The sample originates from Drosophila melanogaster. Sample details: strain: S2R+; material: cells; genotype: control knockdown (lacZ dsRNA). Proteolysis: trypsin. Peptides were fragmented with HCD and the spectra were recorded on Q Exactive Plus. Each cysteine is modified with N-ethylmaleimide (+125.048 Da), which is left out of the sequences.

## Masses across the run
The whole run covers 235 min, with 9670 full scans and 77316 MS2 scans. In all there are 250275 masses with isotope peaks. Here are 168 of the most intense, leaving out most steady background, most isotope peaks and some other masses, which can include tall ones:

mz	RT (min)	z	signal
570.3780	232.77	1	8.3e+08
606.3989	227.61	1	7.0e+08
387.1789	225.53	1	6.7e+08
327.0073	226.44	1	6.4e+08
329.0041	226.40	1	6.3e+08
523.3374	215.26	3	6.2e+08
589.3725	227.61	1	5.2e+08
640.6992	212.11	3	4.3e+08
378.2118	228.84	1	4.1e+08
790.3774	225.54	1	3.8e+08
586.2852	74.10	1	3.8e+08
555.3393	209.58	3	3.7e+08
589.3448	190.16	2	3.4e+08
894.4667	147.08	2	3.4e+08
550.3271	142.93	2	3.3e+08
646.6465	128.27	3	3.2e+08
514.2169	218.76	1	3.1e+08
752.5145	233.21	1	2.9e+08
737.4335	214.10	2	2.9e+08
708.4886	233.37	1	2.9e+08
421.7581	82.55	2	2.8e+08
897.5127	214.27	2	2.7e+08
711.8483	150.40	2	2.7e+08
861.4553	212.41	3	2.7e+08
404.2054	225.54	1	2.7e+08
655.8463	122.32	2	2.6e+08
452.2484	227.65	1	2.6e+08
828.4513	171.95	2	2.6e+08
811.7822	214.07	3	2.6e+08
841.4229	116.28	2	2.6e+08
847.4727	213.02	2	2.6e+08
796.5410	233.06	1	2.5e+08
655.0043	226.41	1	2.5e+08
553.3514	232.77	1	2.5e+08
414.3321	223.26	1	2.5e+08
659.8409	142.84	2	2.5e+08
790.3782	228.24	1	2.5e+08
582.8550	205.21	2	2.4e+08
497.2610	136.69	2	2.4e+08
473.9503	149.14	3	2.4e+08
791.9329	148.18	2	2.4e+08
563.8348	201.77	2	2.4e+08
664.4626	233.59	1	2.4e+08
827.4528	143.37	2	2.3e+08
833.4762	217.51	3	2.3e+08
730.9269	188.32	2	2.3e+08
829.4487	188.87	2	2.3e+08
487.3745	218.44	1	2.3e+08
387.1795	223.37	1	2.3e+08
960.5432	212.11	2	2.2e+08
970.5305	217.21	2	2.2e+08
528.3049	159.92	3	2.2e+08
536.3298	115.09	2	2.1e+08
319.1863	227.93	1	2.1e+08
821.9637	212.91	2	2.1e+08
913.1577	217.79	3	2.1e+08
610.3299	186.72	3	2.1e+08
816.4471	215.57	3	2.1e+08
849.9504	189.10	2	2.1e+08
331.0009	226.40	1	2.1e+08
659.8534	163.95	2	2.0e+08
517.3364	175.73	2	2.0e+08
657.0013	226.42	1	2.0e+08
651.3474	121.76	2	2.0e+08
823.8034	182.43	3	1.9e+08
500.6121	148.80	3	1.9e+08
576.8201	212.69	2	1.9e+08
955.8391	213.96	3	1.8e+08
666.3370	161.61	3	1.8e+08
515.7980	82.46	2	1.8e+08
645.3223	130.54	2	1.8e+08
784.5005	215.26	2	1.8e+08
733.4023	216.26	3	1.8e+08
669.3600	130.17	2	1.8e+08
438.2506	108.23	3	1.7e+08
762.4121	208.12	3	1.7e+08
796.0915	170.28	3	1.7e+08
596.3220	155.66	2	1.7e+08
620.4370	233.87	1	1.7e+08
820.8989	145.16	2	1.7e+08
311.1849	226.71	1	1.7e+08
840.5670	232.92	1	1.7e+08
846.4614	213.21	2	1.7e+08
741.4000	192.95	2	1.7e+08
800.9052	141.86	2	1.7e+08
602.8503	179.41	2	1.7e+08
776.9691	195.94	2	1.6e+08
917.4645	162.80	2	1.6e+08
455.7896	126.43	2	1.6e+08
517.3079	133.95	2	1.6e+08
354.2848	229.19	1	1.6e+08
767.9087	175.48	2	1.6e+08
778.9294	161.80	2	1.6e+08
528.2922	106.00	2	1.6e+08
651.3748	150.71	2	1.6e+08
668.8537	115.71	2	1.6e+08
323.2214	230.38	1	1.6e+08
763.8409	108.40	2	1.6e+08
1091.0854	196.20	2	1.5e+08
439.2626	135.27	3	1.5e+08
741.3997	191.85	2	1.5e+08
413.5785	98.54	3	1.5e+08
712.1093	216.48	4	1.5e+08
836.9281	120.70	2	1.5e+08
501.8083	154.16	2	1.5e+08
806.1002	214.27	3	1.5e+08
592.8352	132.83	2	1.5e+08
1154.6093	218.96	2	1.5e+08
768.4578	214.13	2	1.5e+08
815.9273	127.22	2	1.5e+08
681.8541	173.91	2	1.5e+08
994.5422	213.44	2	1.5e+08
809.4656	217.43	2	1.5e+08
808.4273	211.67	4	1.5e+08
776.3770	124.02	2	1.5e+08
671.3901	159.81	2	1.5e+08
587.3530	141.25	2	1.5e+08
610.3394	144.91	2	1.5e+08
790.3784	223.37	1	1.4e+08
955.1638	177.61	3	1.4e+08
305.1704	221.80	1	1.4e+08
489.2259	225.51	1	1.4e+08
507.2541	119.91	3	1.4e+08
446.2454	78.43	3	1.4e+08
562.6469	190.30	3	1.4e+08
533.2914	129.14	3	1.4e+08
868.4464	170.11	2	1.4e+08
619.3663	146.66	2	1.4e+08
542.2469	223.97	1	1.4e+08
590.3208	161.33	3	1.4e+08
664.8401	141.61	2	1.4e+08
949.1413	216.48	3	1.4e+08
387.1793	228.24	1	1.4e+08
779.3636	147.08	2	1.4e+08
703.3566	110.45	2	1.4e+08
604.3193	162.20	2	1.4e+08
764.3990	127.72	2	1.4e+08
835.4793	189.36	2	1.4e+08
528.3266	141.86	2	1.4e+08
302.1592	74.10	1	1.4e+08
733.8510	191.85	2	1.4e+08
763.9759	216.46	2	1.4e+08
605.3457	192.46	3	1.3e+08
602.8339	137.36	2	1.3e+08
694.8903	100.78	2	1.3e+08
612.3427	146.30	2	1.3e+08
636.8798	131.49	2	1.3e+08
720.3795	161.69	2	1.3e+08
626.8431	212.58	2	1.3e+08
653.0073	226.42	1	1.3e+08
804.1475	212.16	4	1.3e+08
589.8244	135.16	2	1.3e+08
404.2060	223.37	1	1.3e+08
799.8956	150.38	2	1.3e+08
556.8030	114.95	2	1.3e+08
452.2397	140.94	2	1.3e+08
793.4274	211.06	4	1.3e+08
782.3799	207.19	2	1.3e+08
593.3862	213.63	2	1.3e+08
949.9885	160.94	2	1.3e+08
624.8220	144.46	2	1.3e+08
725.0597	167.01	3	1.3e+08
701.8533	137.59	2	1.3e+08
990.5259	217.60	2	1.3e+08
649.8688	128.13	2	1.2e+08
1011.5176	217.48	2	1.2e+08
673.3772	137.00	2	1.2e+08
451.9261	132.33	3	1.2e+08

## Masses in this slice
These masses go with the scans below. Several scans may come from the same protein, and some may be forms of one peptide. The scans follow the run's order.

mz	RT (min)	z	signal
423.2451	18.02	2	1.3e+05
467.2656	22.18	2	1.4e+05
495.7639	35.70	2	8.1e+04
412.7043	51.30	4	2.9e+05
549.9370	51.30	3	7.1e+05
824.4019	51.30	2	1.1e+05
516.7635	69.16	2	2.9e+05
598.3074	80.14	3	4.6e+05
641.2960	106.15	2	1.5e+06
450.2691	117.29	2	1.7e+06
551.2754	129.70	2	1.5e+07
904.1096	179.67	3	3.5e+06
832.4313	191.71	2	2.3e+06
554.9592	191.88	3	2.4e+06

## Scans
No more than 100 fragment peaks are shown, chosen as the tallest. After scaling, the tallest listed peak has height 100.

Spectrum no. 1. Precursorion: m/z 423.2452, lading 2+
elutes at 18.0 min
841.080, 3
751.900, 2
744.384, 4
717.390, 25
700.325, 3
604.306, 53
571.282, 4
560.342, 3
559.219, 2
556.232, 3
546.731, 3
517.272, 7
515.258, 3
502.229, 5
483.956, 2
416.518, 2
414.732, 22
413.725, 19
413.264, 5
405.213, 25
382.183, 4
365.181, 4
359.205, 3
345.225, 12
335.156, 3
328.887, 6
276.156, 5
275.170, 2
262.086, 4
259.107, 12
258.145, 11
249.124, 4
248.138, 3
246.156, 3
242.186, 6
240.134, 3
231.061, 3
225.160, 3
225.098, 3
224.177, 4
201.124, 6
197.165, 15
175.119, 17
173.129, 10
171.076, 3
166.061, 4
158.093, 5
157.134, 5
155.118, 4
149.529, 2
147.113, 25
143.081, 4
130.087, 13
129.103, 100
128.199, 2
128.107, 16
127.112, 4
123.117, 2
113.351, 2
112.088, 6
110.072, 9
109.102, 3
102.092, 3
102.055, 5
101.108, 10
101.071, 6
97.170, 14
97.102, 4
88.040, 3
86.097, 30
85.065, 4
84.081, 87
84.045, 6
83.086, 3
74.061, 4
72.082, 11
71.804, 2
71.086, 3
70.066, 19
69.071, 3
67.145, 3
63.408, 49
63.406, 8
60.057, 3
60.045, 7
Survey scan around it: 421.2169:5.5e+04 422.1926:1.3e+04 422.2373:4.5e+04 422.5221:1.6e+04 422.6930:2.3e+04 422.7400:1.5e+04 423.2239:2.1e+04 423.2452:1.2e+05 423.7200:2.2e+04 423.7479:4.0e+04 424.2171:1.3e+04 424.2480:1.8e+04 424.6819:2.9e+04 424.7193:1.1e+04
Best hit: KLSGDVAR [0.99]
Protein: Mechanosensitive cation channel Tmem63 (Tmem63, Q6NP91)
Assigned peaks:
60.045	imm. S
72.082	imm. V
84.081	imm. K-NH3
86.097	imm. L/I
88.040	imm. D
101.108	a1
112.088	imm. R-NH3
158.093	y1-NH3
175.119	y1
224.177	b2-H2O
225.160	b2-NH3
240.134	int. LSG-H2O
242.186	b2
246.156	y2
258.145	int. LSG
345.225	y3
414.732	prec-NH3 2+
517.272	y5
604.306	y6
717.390	y7

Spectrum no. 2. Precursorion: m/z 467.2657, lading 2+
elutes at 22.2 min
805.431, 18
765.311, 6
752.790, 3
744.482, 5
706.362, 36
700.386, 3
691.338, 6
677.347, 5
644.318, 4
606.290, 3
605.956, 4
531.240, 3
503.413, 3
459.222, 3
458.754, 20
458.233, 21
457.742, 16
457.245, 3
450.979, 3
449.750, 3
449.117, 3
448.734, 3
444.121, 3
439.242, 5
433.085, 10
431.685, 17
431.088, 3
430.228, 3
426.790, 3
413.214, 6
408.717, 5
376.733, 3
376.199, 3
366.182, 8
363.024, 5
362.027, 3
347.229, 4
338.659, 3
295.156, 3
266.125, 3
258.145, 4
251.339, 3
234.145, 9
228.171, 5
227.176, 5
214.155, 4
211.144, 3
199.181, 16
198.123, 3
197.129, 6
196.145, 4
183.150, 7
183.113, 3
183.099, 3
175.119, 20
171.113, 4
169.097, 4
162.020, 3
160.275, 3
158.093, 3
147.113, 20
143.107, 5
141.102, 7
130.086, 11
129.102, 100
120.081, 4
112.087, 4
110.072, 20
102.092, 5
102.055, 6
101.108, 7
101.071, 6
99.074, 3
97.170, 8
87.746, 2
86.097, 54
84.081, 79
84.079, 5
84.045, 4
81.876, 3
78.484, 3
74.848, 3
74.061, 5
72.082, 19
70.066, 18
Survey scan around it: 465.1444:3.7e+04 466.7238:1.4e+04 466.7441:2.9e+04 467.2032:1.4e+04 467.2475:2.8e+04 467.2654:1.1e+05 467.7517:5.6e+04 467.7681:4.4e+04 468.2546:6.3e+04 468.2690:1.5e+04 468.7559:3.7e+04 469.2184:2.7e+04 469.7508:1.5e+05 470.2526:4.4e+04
Best hit: KVTEELSK [0.98]
Protein: Mitochondrial import inner membrane translocase subunit TIM44 (CG11779-RA, H5V8E8)
Assigned peaks:
72.082	imm. V
74.061	imm. T
84.045	imm. E-H2O
84.081	imm. K-NH3
86.097	imm. L/I
101.108	a1
102.055	imm. E
129.102	y1-H2O
130.086	y1-NH3
147.113	y1
211.144	b2-NH3
228.171	b2
234.145	y2
347.229	y3
458.754	prec-NH3 2+
700.386	b6
706.362	y6
805.431	y7

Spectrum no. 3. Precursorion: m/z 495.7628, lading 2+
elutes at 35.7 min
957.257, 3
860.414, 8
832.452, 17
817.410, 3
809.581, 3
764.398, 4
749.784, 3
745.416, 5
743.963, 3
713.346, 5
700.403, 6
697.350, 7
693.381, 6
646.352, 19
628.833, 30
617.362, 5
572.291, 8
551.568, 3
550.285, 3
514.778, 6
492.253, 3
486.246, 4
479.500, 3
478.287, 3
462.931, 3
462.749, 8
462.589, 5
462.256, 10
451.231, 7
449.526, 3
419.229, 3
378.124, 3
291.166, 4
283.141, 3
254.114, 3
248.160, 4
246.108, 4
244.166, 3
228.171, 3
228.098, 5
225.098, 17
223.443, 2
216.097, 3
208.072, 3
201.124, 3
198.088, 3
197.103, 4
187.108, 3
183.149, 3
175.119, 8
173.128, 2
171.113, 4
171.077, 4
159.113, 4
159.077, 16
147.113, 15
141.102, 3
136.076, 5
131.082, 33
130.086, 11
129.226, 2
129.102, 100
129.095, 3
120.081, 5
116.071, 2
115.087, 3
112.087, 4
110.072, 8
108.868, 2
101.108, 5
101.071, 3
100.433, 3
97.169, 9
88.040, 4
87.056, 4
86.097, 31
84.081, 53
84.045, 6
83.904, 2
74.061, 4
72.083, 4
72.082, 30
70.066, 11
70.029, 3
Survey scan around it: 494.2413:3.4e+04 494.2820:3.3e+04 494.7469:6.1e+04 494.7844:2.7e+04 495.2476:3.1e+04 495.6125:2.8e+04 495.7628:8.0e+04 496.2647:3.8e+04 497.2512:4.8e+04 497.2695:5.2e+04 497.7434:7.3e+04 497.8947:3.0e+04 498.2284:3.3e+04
Best hit: SASVNLQGSK [0.99]
Protein: Protein nessun dorma (nesd, Q9VIP0)
Assigned peaks:
72.082	imm. V
84.045	imm. Q-NH3
84.081	imm. K-NH3
86.097	imm. L/I
87.056	imm. N
101.071	imm. Q
101.108	imm. K
129.102	y1-H2O
130.086	y1-NH3
131.082	a2
147.113	y1
159.077	b2
228.098	b3-H2O
246.108	b3
291.166	y3
419.229	y4
646.352	y6
745.416	y7
832.452	y8

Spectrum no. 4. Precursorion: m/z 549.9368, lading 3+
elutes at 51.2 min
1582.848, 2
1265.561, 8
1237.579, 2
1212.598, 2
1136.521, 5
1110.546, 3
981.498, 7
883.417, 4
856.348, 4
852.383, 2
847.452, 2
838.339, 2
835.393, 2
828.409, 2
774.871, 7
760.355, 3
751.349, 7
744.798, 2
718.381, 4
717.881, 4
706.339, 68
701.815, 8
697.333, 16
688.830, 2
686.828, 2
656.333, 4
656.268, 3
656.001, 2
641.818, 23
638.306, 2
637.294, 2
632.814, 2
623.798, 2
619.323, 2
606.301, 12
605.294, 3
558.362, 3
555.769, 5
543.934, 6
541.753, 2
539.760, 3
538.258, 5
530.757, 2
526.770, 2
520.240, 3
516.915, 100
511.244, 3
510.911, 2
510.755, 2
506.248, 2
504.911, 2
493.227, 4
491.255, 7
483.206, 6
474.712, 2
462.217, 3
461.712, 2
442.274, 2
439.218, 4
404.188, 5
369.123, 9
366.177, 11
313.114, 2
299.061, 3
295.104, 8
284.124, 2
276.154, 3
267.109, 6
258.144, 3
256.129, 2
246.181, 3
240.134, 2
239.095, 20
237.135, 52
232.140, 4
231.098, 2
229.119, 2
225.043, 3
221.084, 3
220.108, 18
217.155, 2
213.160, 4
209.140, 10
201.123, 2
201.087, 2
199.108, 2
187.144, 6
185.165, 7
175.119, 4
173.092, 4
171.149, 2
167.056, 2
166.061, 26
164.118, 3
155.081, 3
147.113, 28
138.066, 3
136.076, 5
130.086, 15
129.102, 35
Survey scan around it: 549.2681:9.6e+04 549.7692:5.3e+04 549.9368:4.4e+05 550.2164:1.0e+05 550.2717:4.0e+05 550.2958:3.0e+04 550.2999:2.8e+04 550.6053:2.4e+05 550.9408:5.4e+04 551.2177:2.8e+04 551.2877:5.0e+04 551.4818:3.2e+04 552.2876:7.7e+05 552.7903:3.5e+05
Best hit: VHEATEGSIREYEK [0.99]
Protein: WASH complex subunit 4 (SWIP, Q9VXH9)
Assigned peaks:
129.102	y1-H2O
130.086	y1-NH3
136.076	imm. Y
147.113	y1
155.081	int. AT-H2O
173.092	int. AT
201.087	int. EA
201.123	int. SI
209.140	a2
231.098	int. TE
237.135	b2
258.144	y2-H2O
267.109	int. HE
276.154	y2
366.177	b3
439.218	y3
491.255	y8 2+
516.915	y13 3+
538.258	b5
543.934	prec-H2O 3+
555.769	y9 2+
605.294	b11 2+
606.301	y10 2+
632.814	y11-H2O 2+
641.818	y11 2+
686.828	b12 2+
697.333	y12-H2O 2+
706.339	y12 2+
751.349	b13 2+
774.871	y13 2+
981.498	y8
1110.546	y9

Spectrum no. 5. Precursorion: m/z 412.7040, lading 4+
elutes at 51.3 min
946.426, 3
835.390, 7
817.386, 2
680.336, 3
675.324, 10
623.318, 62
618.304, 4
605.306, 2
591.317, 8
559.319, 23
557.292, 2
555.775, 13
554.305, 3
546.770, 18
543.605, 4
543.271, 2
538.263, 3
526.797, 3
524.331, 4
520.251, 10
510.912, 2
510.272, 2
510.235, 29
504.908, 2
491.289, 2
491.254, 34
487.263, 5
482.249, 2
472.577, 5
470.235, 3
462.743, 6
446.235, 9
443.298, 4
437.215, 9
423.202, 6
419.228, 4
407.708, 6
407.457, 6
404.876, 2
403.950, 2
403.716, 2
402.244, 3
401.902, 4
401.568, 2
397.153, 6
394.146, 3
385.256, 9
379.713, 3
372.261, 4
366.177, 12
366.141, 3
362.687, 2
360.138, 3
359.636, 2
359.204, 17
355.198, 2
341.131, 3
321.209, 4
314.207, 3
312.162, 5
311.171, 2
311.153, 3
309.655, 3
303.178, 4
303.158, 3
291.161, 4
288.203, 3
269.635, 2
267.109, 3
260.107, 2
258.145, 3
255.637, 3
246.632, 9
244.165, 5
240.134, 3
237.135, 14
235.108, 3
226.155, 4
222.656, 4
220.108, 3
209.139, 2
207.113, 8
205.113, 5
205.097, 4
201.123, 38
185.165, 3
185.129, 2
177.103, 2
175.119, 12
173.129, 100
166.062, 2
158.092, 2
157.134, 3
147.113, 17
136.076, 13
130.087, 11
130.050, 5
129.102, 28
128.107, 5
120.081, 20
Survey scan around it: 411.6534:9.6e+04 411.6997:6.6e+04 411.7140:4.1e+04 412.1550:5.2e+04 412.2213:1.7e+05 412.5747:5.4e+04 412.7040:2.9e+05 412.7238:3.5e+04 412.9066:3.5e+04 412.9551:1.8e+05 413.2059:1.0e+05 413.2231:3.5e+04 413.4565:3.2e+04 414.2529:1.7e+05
Same neutral mass as scan 4, in a different charge state and at about the same time. Shared peaks include that scan's b2, b3, b5, y1, y8 2+ and y9 2+.
Best hit: VHEATEGSIREYEK [0.99]
Protein: WASH complex subunit 4 (SWIP, Q9VXH9)
Assigned peaks:
129.102	y1-H2O
130.087	y1-NH3
136.076	imm. Y
147.113	y1
209.139	a2
237.135	b2
258.145	y2-H2O
269.635	b5 2+
362.687	y5 2+
366.177	b3
419.228	y6 2+
437.215	b4
462.743	y7 2+
482.249	y8-H2O 2+
491.254	y8 2+
520.251	b5-H2O
538.263	b5
546.770	y9-H2O 2+
555.775	y9 2+
Probable second peptide in the scan: FGMQPSR (2+), giving y1 175.119, b2 205.097, y3 359.204, y4 487.263, y5 618.304, y6 675.324

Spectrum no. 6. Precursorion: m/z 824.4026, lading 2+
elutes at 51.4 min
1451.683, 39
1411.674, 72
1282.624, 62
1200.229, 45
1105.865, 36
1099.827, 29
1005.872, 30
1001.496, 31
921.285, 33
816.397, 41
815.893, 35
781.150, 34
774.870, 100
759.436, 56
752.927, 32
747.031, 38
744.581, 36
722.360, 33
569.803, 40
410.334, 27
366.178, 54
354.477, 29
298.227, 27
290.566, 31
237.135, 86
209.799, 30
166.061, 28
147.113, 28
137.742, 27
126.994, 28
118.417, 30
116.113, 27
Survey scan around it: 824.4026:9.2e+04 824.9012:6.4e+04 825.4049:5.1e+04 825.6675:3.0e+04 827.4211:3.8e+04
Same neutral mass as scan 4, in a different charge state and at about the same time. The peaks in common include scan 4's b2, b3, y1 and y13 2+.
Best hit: VHEATEGSIREYEK [0.90]
Protein: WASH complex subunit 4 (SWIP, Q9VXH9)
Assigned peaks:
147.113	y1
237.135	b2
366.178	b3
774.870	y13 2+
815.893	prec-NH3 2+
816.397	prec-NH3 2+ M+1
1282.624	y11
1411.674	y12

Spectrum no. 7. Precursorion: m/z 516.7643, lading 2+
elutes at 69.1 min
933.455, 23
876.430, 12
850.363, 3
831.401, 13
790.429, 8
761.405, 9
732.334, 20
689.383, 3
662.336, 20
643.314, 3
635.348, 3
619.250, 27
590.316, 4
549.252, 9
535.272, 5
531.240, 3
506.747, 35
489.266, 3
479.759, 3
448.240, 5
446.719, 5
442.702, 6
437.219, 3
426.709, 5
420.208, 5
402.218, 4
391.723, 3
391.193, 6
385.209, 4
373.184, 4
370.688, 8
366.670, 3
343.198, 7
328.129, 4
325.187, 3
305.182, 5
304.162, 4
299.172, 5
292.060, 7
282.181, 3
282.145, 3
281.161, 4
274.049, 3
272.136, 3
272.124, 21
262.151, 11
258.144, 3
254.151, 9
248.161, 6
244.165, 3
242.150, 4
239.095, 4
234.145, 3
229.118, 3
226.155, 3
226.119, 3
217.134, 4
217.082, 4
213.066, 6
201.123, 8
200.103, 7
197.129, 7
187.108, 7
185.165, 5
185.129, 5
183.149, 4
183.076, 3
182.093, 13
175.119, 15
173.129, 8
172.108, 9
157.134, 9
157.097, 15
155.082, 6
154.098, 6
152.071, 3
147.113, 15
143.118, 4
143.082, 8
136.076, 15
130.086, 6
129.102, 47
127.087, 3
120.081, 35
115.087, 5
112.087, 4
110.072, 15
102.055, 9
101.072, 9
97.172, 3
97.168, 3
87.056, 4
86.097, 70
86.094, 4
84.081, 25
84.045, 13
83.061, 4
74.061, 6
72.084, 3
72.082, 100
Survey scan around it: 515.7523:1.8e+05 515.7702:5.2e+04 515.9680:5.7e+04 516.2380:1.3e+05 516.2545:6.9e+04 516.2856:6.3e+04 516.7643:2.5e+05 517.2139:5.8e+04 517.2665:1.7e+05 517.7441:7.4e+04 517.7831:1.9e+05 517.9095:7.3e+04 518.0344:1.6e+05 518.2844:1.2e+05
Best hit: VGDVLEDASK [0.99]
Protein: Mitochondrial import inner membrane translocase subunit TIM44 (CG11779-RA, H5V8E8)
Assigned peaks:
72.082	imm. V
84.045	imm. E-H2O
84.081	imm. K-NH3
86.097	imm. L/I
102.055	imm. E
129.102	a2
130.086	y1-NH3
147.113	y1
157.097	b2
234.145	y2
272.124	b3
305.182	y3
385.209	int. GDVL
420.208	y4
531.240	y5-H2O
549.252	y5
662.336	y6
761.405	y7
876.430	y8
933.455	y9

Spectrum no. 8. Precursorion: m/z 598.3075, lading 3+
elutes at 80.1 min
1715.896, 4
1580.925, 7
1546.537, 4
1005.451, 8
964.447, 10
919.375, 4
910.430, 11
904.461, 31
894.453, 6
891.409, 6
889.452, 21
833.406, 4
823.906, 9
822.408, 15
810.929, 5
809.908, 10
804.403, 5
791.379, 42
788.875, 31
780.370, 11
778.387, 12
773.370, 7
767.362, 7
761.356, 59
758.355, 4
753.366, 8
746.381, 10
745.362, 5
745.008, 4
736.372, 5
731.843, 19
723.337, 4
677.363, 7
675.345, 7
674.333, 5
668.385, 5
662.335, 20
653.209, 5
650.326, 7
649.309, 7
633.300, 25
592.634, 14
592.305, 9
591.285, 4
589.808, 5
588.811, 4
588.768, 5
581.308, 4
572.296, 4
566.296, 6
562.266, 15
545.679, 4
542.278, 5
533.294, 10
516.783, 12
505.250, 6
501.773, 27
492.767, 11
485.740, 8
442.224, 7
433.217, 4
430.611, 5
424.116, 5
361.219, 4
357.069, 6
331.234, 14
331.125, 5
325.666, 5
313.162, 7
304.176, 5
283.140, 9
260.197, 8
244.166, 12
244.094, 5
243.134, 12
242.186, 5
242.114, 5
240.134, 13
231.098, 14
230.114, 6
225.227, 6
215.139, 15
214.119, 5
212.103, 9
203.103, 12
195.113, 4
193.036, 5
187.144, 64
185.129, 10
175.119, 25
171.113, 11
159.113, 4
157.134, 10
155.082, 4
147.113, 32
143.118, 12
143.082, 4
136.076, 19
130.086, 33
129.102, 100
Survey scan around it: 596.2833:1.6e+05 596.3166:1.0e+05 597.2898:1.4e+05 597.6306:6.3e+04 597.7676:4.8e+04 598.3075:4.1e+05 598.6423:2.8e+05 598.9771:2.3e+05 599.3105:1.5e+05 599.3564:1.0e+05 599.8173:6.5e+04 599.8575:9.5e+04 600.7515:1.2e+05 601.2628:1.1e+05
Best hit: FREEAQKLEESDALK [0.99]
Protein: Mitochondrial import inner membrane translocase subunit TIM44 (CG11779-RA, H5V8E8)
Assigned peaks:
129.102	y1-H2O
130.086	y1-NH3
147.113	y1
242.186	y2-H2O
260.197	y2
304.176	b2
331.234	y3
433.217	b3
492.767	b8-H2O 2+
501.773	b8 2+
516.783	y9 2+
533.294	y5
562.266	b4
566.296	b9 2+
572.296	y10-NH3 2+
592.305	prec-H2O 3+
592.634	prec-NH3 3+
633.300	b5
662.335	y6
674.333	b11 2+
723.337	b12-NH3 2+
731.843	b12 2+
736.372	y13-H2O 2+
758.355	b13-H2O 2+
761.356	b6
767.362	b13 2+
773.370	y7-H2O
791.379	y7
823.906	b14 2+
889.452	b7
904.461	y8

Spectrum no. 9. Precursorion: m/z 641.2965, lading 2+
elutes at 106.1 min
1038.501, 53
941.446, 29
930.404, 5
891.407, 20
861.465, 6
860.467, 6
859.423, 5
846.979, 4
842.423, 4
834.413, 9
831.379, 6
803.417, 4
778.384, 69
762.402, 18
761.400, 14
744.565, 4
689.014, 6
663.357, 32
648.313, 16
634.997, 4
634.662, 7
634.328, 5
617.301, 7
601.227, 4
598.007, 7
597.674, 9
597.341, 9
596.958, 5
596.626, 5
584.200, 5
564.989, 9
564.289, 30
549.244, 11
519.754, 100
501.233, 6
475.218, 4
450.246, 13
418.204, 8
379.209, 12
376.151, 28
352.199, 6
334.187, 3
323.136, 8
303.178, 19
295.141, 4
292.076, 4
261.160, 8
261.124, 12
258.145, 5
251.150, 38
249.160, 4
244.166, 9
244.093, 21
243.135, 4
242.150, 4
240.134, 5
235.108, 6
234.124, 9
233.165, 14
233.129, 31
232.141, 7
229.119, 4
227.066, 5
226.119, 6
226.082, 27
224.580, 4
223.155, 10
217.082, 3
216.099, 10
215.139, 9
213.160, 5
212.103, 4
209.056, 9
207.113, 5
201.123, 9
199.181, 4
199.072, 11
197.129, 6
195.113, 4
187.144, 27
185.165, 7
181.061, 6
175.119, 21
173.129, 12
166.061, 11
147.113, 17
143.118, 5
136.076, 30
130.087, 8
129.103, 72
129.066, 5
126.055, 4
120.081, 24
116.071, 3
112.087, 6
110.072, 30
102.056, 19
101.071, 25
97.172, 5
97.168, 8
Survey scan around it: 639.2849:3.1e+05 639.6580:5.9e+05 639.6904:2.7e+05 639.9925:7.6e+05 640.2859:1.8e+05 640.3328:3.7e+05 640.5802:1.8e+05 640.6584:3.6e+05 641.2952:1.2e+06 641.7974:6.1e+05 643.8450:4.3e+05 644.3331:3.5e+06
Best hit: ENPYDVNAFGR [0.99]
Protein: Mechanosensitive cation channel Tmem63 (Tmem63, Q6NP91)
Assigned peaks:
102.056	a1
112.087	imm. R-NH3
120.081	imm. F
136.076	imm. Y
175.119	y1
216.099	a2
226.082	b2-H2O
227.066	b2-NH3
232.141	y2
244.093	b2
323.136	b3-H2O
376.151	int. PYD
379.209	y3
450.246	y4
475.218	int. PYDV
519.754	y9 2+
564.289	y5
601.227	b5-H2O
663.357	y6
778.384	y7
941.446	y8
1038.501	y9

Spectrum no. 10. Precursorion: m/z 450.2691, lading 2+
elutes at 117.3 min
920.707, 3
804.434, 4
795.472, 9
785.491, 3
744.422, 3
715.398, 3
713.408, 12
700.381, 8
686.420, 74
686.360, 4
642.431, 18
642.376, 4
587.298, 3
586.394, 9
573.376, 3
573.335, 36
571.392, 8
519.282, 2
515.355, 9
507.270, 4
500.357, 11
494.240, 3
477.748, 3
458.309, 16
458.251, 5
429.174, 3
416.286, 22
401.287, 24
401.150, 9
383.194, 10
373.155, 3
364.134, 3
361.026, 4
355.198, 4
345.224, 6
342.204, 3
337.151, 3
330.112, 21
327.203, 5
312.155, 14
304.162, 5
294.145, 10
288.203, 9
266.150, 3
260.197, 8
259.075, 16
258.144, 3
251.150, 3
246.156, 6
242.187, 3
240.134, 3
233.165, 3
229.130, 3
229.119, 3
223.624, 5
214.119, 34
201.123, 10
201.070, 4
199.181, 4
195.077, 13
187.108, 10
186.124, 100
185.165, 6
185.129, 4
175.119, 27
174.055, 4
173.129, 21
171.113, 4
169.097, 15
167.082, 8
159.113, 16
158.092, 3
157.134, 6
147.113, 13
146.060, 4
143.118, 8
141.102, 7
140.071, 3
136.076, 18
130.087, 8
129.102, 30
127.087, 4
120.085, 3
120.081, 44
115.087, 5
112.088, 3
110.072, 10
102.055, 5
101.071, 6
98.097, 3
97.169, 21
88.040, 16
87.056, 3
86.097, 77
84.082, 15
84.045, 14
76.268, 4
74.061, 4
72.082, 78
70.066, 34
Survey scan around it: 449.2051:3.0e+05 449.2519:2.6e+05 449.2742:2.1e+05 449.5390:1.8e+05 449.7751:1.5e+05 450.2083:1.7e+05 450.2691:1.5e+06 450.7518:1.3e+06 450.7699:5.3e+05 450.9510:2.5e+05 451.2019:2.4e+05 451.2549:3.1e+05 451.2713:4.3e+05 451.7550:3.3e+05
Best hit: NVIDLVAR [0.99]
Protein: WASH complex subunit 4 (SWIP, Q9VXH9)
Assigned peaks:
72.082	imm. V
86.097	imm. L/I
87.056	a1
88.040	imm. D
112.088	imm. R-NH3
158.092	y1-NH3
175.119	y1
186.124	a2
214.119	b2
229.130	y2-NH3
246.156	y2
327.203	b3
342.204	int. IDL
345.224	y3
458.309	y4
573.335	y5
686.420	y6
785.491	y7

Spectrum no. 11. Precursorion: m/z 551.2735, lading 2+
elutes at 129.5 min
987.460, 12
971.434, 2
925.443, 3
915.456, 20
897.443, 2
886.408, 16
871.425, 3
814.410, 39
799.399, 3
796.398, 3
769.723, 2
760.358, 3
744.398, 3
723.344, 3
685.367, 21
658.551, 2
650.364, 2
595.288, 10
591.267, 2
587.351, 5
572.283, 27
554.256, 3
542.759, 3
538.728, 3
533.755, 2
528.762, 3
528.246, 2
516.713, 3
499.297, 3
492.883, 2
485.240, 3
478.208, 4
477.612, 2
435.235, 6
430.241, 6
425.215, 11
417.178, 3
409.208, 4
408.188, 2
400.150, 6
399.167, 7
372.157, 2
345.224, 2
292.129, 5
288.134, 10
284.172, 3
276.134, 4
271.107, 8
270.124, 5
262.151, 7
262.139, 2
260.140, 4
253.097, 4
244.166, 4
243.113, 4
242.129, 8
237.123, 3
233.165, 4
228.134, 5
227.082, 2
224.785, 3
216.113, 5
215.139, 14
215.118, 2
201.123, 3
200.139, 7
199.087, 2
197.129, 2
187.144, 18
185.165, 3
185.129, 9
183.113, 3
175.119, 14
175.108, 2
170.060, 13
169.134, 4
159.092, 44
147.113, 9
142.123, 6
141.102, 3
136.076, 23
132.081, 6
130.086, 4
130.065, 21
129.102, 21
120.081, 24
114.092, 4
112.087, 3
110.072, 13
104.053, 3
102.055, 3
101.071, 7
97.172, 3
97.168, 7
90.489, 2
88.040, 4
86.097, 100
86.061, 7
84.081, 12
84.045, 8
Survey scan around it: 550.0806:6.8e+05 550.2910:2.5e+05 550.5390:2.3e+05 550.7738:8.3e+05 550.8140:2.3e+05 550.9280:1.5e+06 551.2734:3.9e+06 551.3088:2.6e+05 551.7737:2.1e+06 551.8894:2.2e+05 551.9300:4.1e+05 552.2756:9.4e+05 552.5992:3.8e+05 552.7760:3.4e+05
Best hit: WTEIFYSR [0.99]
Protein: Mechanosensitive cation channel Tmem63 (Tmem63, Q6NP91)
Assigned peaks:
84.045	imm. E-H2O
86.097	imm. L/I
102.055	imm. E
112.087	imm. R-NH3
120.081	imm. F
136.076	imm. Y
159.092	imm. W
175.119	y1
260.140	a2
262.151	y2
270.124	b2-H2O
288.134	b2
399.167	b3-H2O
408.188	y3-NH3
417.178	b3
425.215	y3
542.759	prec-NH3 2+
572.283	y4
685.367	y5
796.398	y6-H2O
814.410	y6
897.443	y7-H2O
915.456	y7

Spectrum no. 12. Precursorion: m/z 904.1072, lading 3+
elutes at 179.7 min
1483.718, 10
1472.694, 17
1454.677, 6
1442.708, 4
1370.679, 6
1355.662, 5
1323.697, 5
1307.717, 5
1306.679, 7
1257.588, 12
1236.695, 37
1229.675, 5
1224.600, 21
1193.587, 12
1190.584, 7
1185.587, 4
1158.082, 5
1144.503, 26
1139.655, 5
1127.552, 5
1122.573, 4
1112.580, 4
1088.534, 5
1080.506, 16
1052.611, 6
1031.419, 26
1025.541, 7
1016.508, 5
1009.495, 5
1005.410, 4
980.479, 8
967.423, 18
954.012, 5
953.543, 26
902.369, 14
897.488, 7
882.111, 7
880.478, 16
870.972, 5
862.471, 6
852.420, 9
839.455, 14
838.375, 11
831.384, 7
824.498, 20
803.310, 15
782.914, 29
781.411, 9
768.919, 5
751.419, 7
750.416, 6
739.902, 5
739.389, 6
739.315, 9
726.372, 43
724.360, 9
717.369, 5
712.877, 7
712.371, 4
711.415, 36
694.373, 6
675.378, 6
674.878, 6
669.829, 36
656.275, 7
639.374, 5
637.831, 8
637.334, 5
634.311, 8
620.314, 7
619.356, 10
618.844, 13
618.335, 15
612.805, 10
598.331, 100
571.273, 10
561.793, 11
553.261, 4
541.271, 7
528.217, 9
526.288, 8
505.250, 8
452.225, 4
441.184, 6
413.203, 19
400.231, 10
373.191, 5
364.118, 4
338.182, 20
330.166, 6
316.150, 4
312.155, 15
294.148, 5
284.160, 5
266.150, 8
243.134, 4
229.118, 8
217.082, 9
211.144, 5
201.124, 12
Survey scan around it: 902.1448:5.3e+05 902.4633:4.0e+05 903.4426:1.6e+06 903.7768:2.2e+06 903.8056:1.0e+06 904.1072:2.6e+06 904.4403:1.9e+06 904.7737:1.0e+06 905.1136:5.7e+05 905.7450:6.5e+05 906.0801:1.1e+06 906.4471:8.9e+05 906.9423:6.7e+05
Best hit: VEALSHLFQSQDQPFQQSALDYR isolated at M+3 [0.80]; alternatively VEALSHLFQSQDQ[Deamidated]PFQQSALDYR isolated at M+2 [0.10]
Deamidation and a 13C precursor both add about 1 Da.
Protein: WASH complex subunit 4 (SWIP, Q9VXH9)
Assigned peaks, taking the likeliest candidate:
201.124	a2
229.118	b2
338.182	y2
612.805	y10 2+
637.334	b6
724.360	y6
750.416	b7
751.419	b7 M+1
852.420	y7
897.488	b8
980.479	y8
1025.541	b9
1112.580	b10
1127.552	y9
1224.600	y10
1355.662	b12
1483.718	b13

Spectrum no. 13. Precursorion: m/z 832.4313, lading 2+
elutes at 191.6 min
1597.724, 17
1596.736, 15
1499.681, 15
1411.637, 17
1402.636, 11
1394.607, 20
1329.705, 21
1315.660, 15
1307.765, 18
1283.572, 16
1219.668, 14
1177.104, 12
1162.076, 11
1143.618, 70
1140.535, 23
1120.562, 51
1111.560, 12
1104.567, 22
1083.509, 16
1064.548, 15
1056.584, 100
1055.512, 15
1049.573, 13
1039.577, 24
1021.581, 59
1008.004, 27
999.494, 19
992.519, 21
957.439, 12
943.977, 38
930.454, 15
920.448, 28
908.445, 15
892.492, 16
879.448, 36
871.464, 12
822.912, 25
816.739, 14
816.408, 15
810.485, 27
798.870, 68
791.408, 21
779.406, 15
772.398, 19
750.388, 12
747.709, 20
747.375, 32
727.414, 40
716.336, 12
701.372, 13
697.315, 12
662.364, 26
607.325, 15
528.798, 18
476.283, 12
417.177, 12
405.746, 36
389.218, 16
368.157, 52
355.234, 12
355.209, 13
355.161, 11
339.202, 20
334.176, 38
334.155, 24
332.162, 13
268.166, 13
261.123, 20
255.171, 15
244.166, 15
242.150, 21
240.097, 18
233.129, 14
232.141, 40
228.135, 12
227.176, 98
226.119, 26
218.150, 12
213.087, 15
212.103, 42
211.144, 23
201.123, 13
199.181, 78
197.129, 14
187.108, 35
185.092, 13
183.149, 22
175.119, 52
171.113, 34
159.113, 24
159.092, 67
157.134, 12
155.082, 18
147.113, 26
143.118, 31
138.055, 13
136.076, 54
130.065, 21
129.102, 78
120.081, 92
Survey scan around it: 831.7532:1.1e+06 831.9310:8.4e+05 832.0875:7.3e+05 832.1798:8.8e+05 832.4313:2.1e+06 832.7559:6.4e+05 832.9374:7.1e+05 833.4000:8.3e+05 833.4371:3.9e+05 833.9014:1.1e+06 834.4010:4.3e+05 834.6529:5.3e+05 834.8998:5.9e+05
Best hit: SVFWSPSGFLSLHAK isolated at M+1 [0.90]
Protein: WASH complex subunit 4 (SWIP, Q9VXH9)
Assigned peaks:
120.081	imm. F
129.102	y1-H2O
147.113	y1
159.092	imm. W
159.113	a2
187.108	b2
201.123	y2-NH3
218.150	y2
334.176	b3
355.209	y3
528.798	y10 2+
1056.584	y10
1143.618	y11
1329.705	y12

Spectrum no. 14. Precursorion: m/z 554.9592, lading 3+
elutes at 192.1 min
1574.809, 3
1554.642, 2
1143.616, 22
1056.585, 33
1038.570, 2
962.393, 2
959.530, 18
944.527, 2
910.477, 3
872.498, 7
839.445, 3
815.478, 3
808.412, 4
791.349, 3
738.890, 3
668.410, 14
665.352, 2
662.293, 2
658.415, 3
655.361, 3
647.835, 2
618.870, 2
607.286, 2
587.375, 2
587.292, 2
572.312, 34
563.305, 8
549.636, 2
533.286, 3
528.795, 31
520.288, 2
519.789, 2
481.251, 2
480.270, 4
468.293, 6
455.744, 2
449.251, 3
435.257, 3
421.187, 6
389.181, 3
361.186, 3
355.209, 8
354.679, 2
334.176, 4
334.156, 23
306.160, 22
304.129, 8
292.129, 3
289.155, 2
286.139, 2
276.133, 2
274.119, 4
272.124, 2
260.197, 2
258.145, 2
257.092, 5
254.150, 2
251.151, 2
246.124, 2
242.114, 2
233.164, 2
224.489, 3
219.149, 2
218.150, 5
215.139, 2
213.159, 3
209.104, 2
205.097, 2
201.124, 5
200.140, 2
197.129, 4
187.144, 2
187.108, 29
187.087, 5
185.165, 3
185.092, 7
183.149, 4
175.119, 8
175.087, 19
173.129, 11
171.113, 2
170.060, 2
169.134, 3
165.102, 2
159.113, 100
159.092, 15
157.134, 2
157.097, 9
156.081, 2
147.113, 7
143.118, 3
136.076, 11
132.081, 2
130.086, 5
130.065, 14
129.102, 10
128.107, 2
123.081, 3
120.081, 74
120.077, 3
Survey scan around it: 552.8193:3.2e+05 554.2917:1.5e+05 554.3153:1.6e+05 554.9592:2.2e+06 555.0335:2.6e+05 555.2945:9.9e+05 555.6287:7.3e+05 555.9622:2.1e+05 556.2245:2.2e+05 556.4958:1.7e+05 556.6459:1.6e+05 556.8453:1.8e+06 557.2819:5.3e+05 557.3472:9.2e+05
Best hit: SVFWSPSGFLSLHAK [0.99]
Protein: WASH complex subunit 4 (SWIP, Q9VXH9)
Assigned peaks:
120.081	imm. F
129.102	y1-H2O
130.086	y1-NH3
147.113	y1
157.097	int. SP-CO
159.092	imm. W
159.113	a2
185.092	int. SP
187.108	b2
200.140	y2-H2O
201.124	y2-NH3
205.097	int. GF
209.104	int. HA
218.150	y2
242.114	int. PSG
246.124	int. WS-CO
251.151	int. LH
272.124	int. SPS
274.119	int. WS
292.129	int. SGF
306.160	int. FW-CO
334.156	int. FW
334.176	b3
355.209	y3
389.181	int. PSGF
421.187	int. FWS
468.293	y4
480.270	y9 2+
519.789	y10-H2O 2+
520.288	y10-NH3 2+
528.795	y10 2+
563.305	y11-H2O 2+
572.312	y11 2+
607.286	b5
665.352	y12 2+
668.410	y6
738.890	y13 2+
815.478	y7
872.498	y8
959.530	y9
1038.570	y10-H2O
1056.585	y10
1143.616	y11

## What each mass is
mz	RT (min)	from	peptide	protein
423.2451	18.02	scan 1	KLSGDVAR	Tmem63
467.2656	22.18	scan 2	KVTEELSK	Mitochondrial import inner membrane translocase subunit TIM44 (H5V8E8)
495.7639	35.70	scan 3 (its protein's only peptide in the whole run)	SASVNLQGSK	nesd (rests on one peptide)
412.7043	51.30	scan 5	VHEATEGSIREYEK	SWIP
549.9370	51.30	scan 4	VHEATEGSIREYEK	SWIP
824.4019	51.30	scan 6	VHEATEGSIREYEK	SWIP
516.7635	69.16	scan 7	VGDVLEDASK	Mitochondrial import inner membrane translocase subunit TIM44 (H5V8E8)
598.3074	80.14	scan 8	FREEAQKLEESDALK	Mitochondrial import inner membrane translocase subunit TIM44 (H5V8E8)
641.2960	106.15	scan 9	ENPYDVNAFGR	Tmem63
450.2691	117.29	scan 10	NVIDLVAR	SWIP
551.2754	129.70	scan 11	WTEIFYSR	Tmem63
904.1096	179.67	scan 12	VEALSHLFQSQDQPFQQSALDYR isolated at M+3 (uncertain)	SWIP
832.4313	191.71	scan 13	SVFWSPSGFLSLHAK isolated at M+1	SWIP
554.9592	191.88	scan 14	SVFWSPSGFLSLHAK	SWIP

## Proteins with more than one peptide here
- Scans 1, 9 and 11: 3 peptides of Mechanosensitive cation channel Tmem63 (Tmem63, Q6NP91). These scans cover residues 72-79, 179-189 and 327-334 of its 760 residues.
- Scans 2, 7 and 8: 3 peptides of Mitochondrial import inner membrane translocase subunit TIM44 (CG11779-RA, H5V8E8). These scans cover residues 118-132, 163-172 and 178-185 of its 480 residues.
- Scans 4, 5, 6, 10, 12, 13 and 14: 4 peptides of WASH complex subunit 4 (SWIP, Q9VXH9). These scans cover residues 318-325, 334-348, 652-674 and 925-938 of its 1102 residues.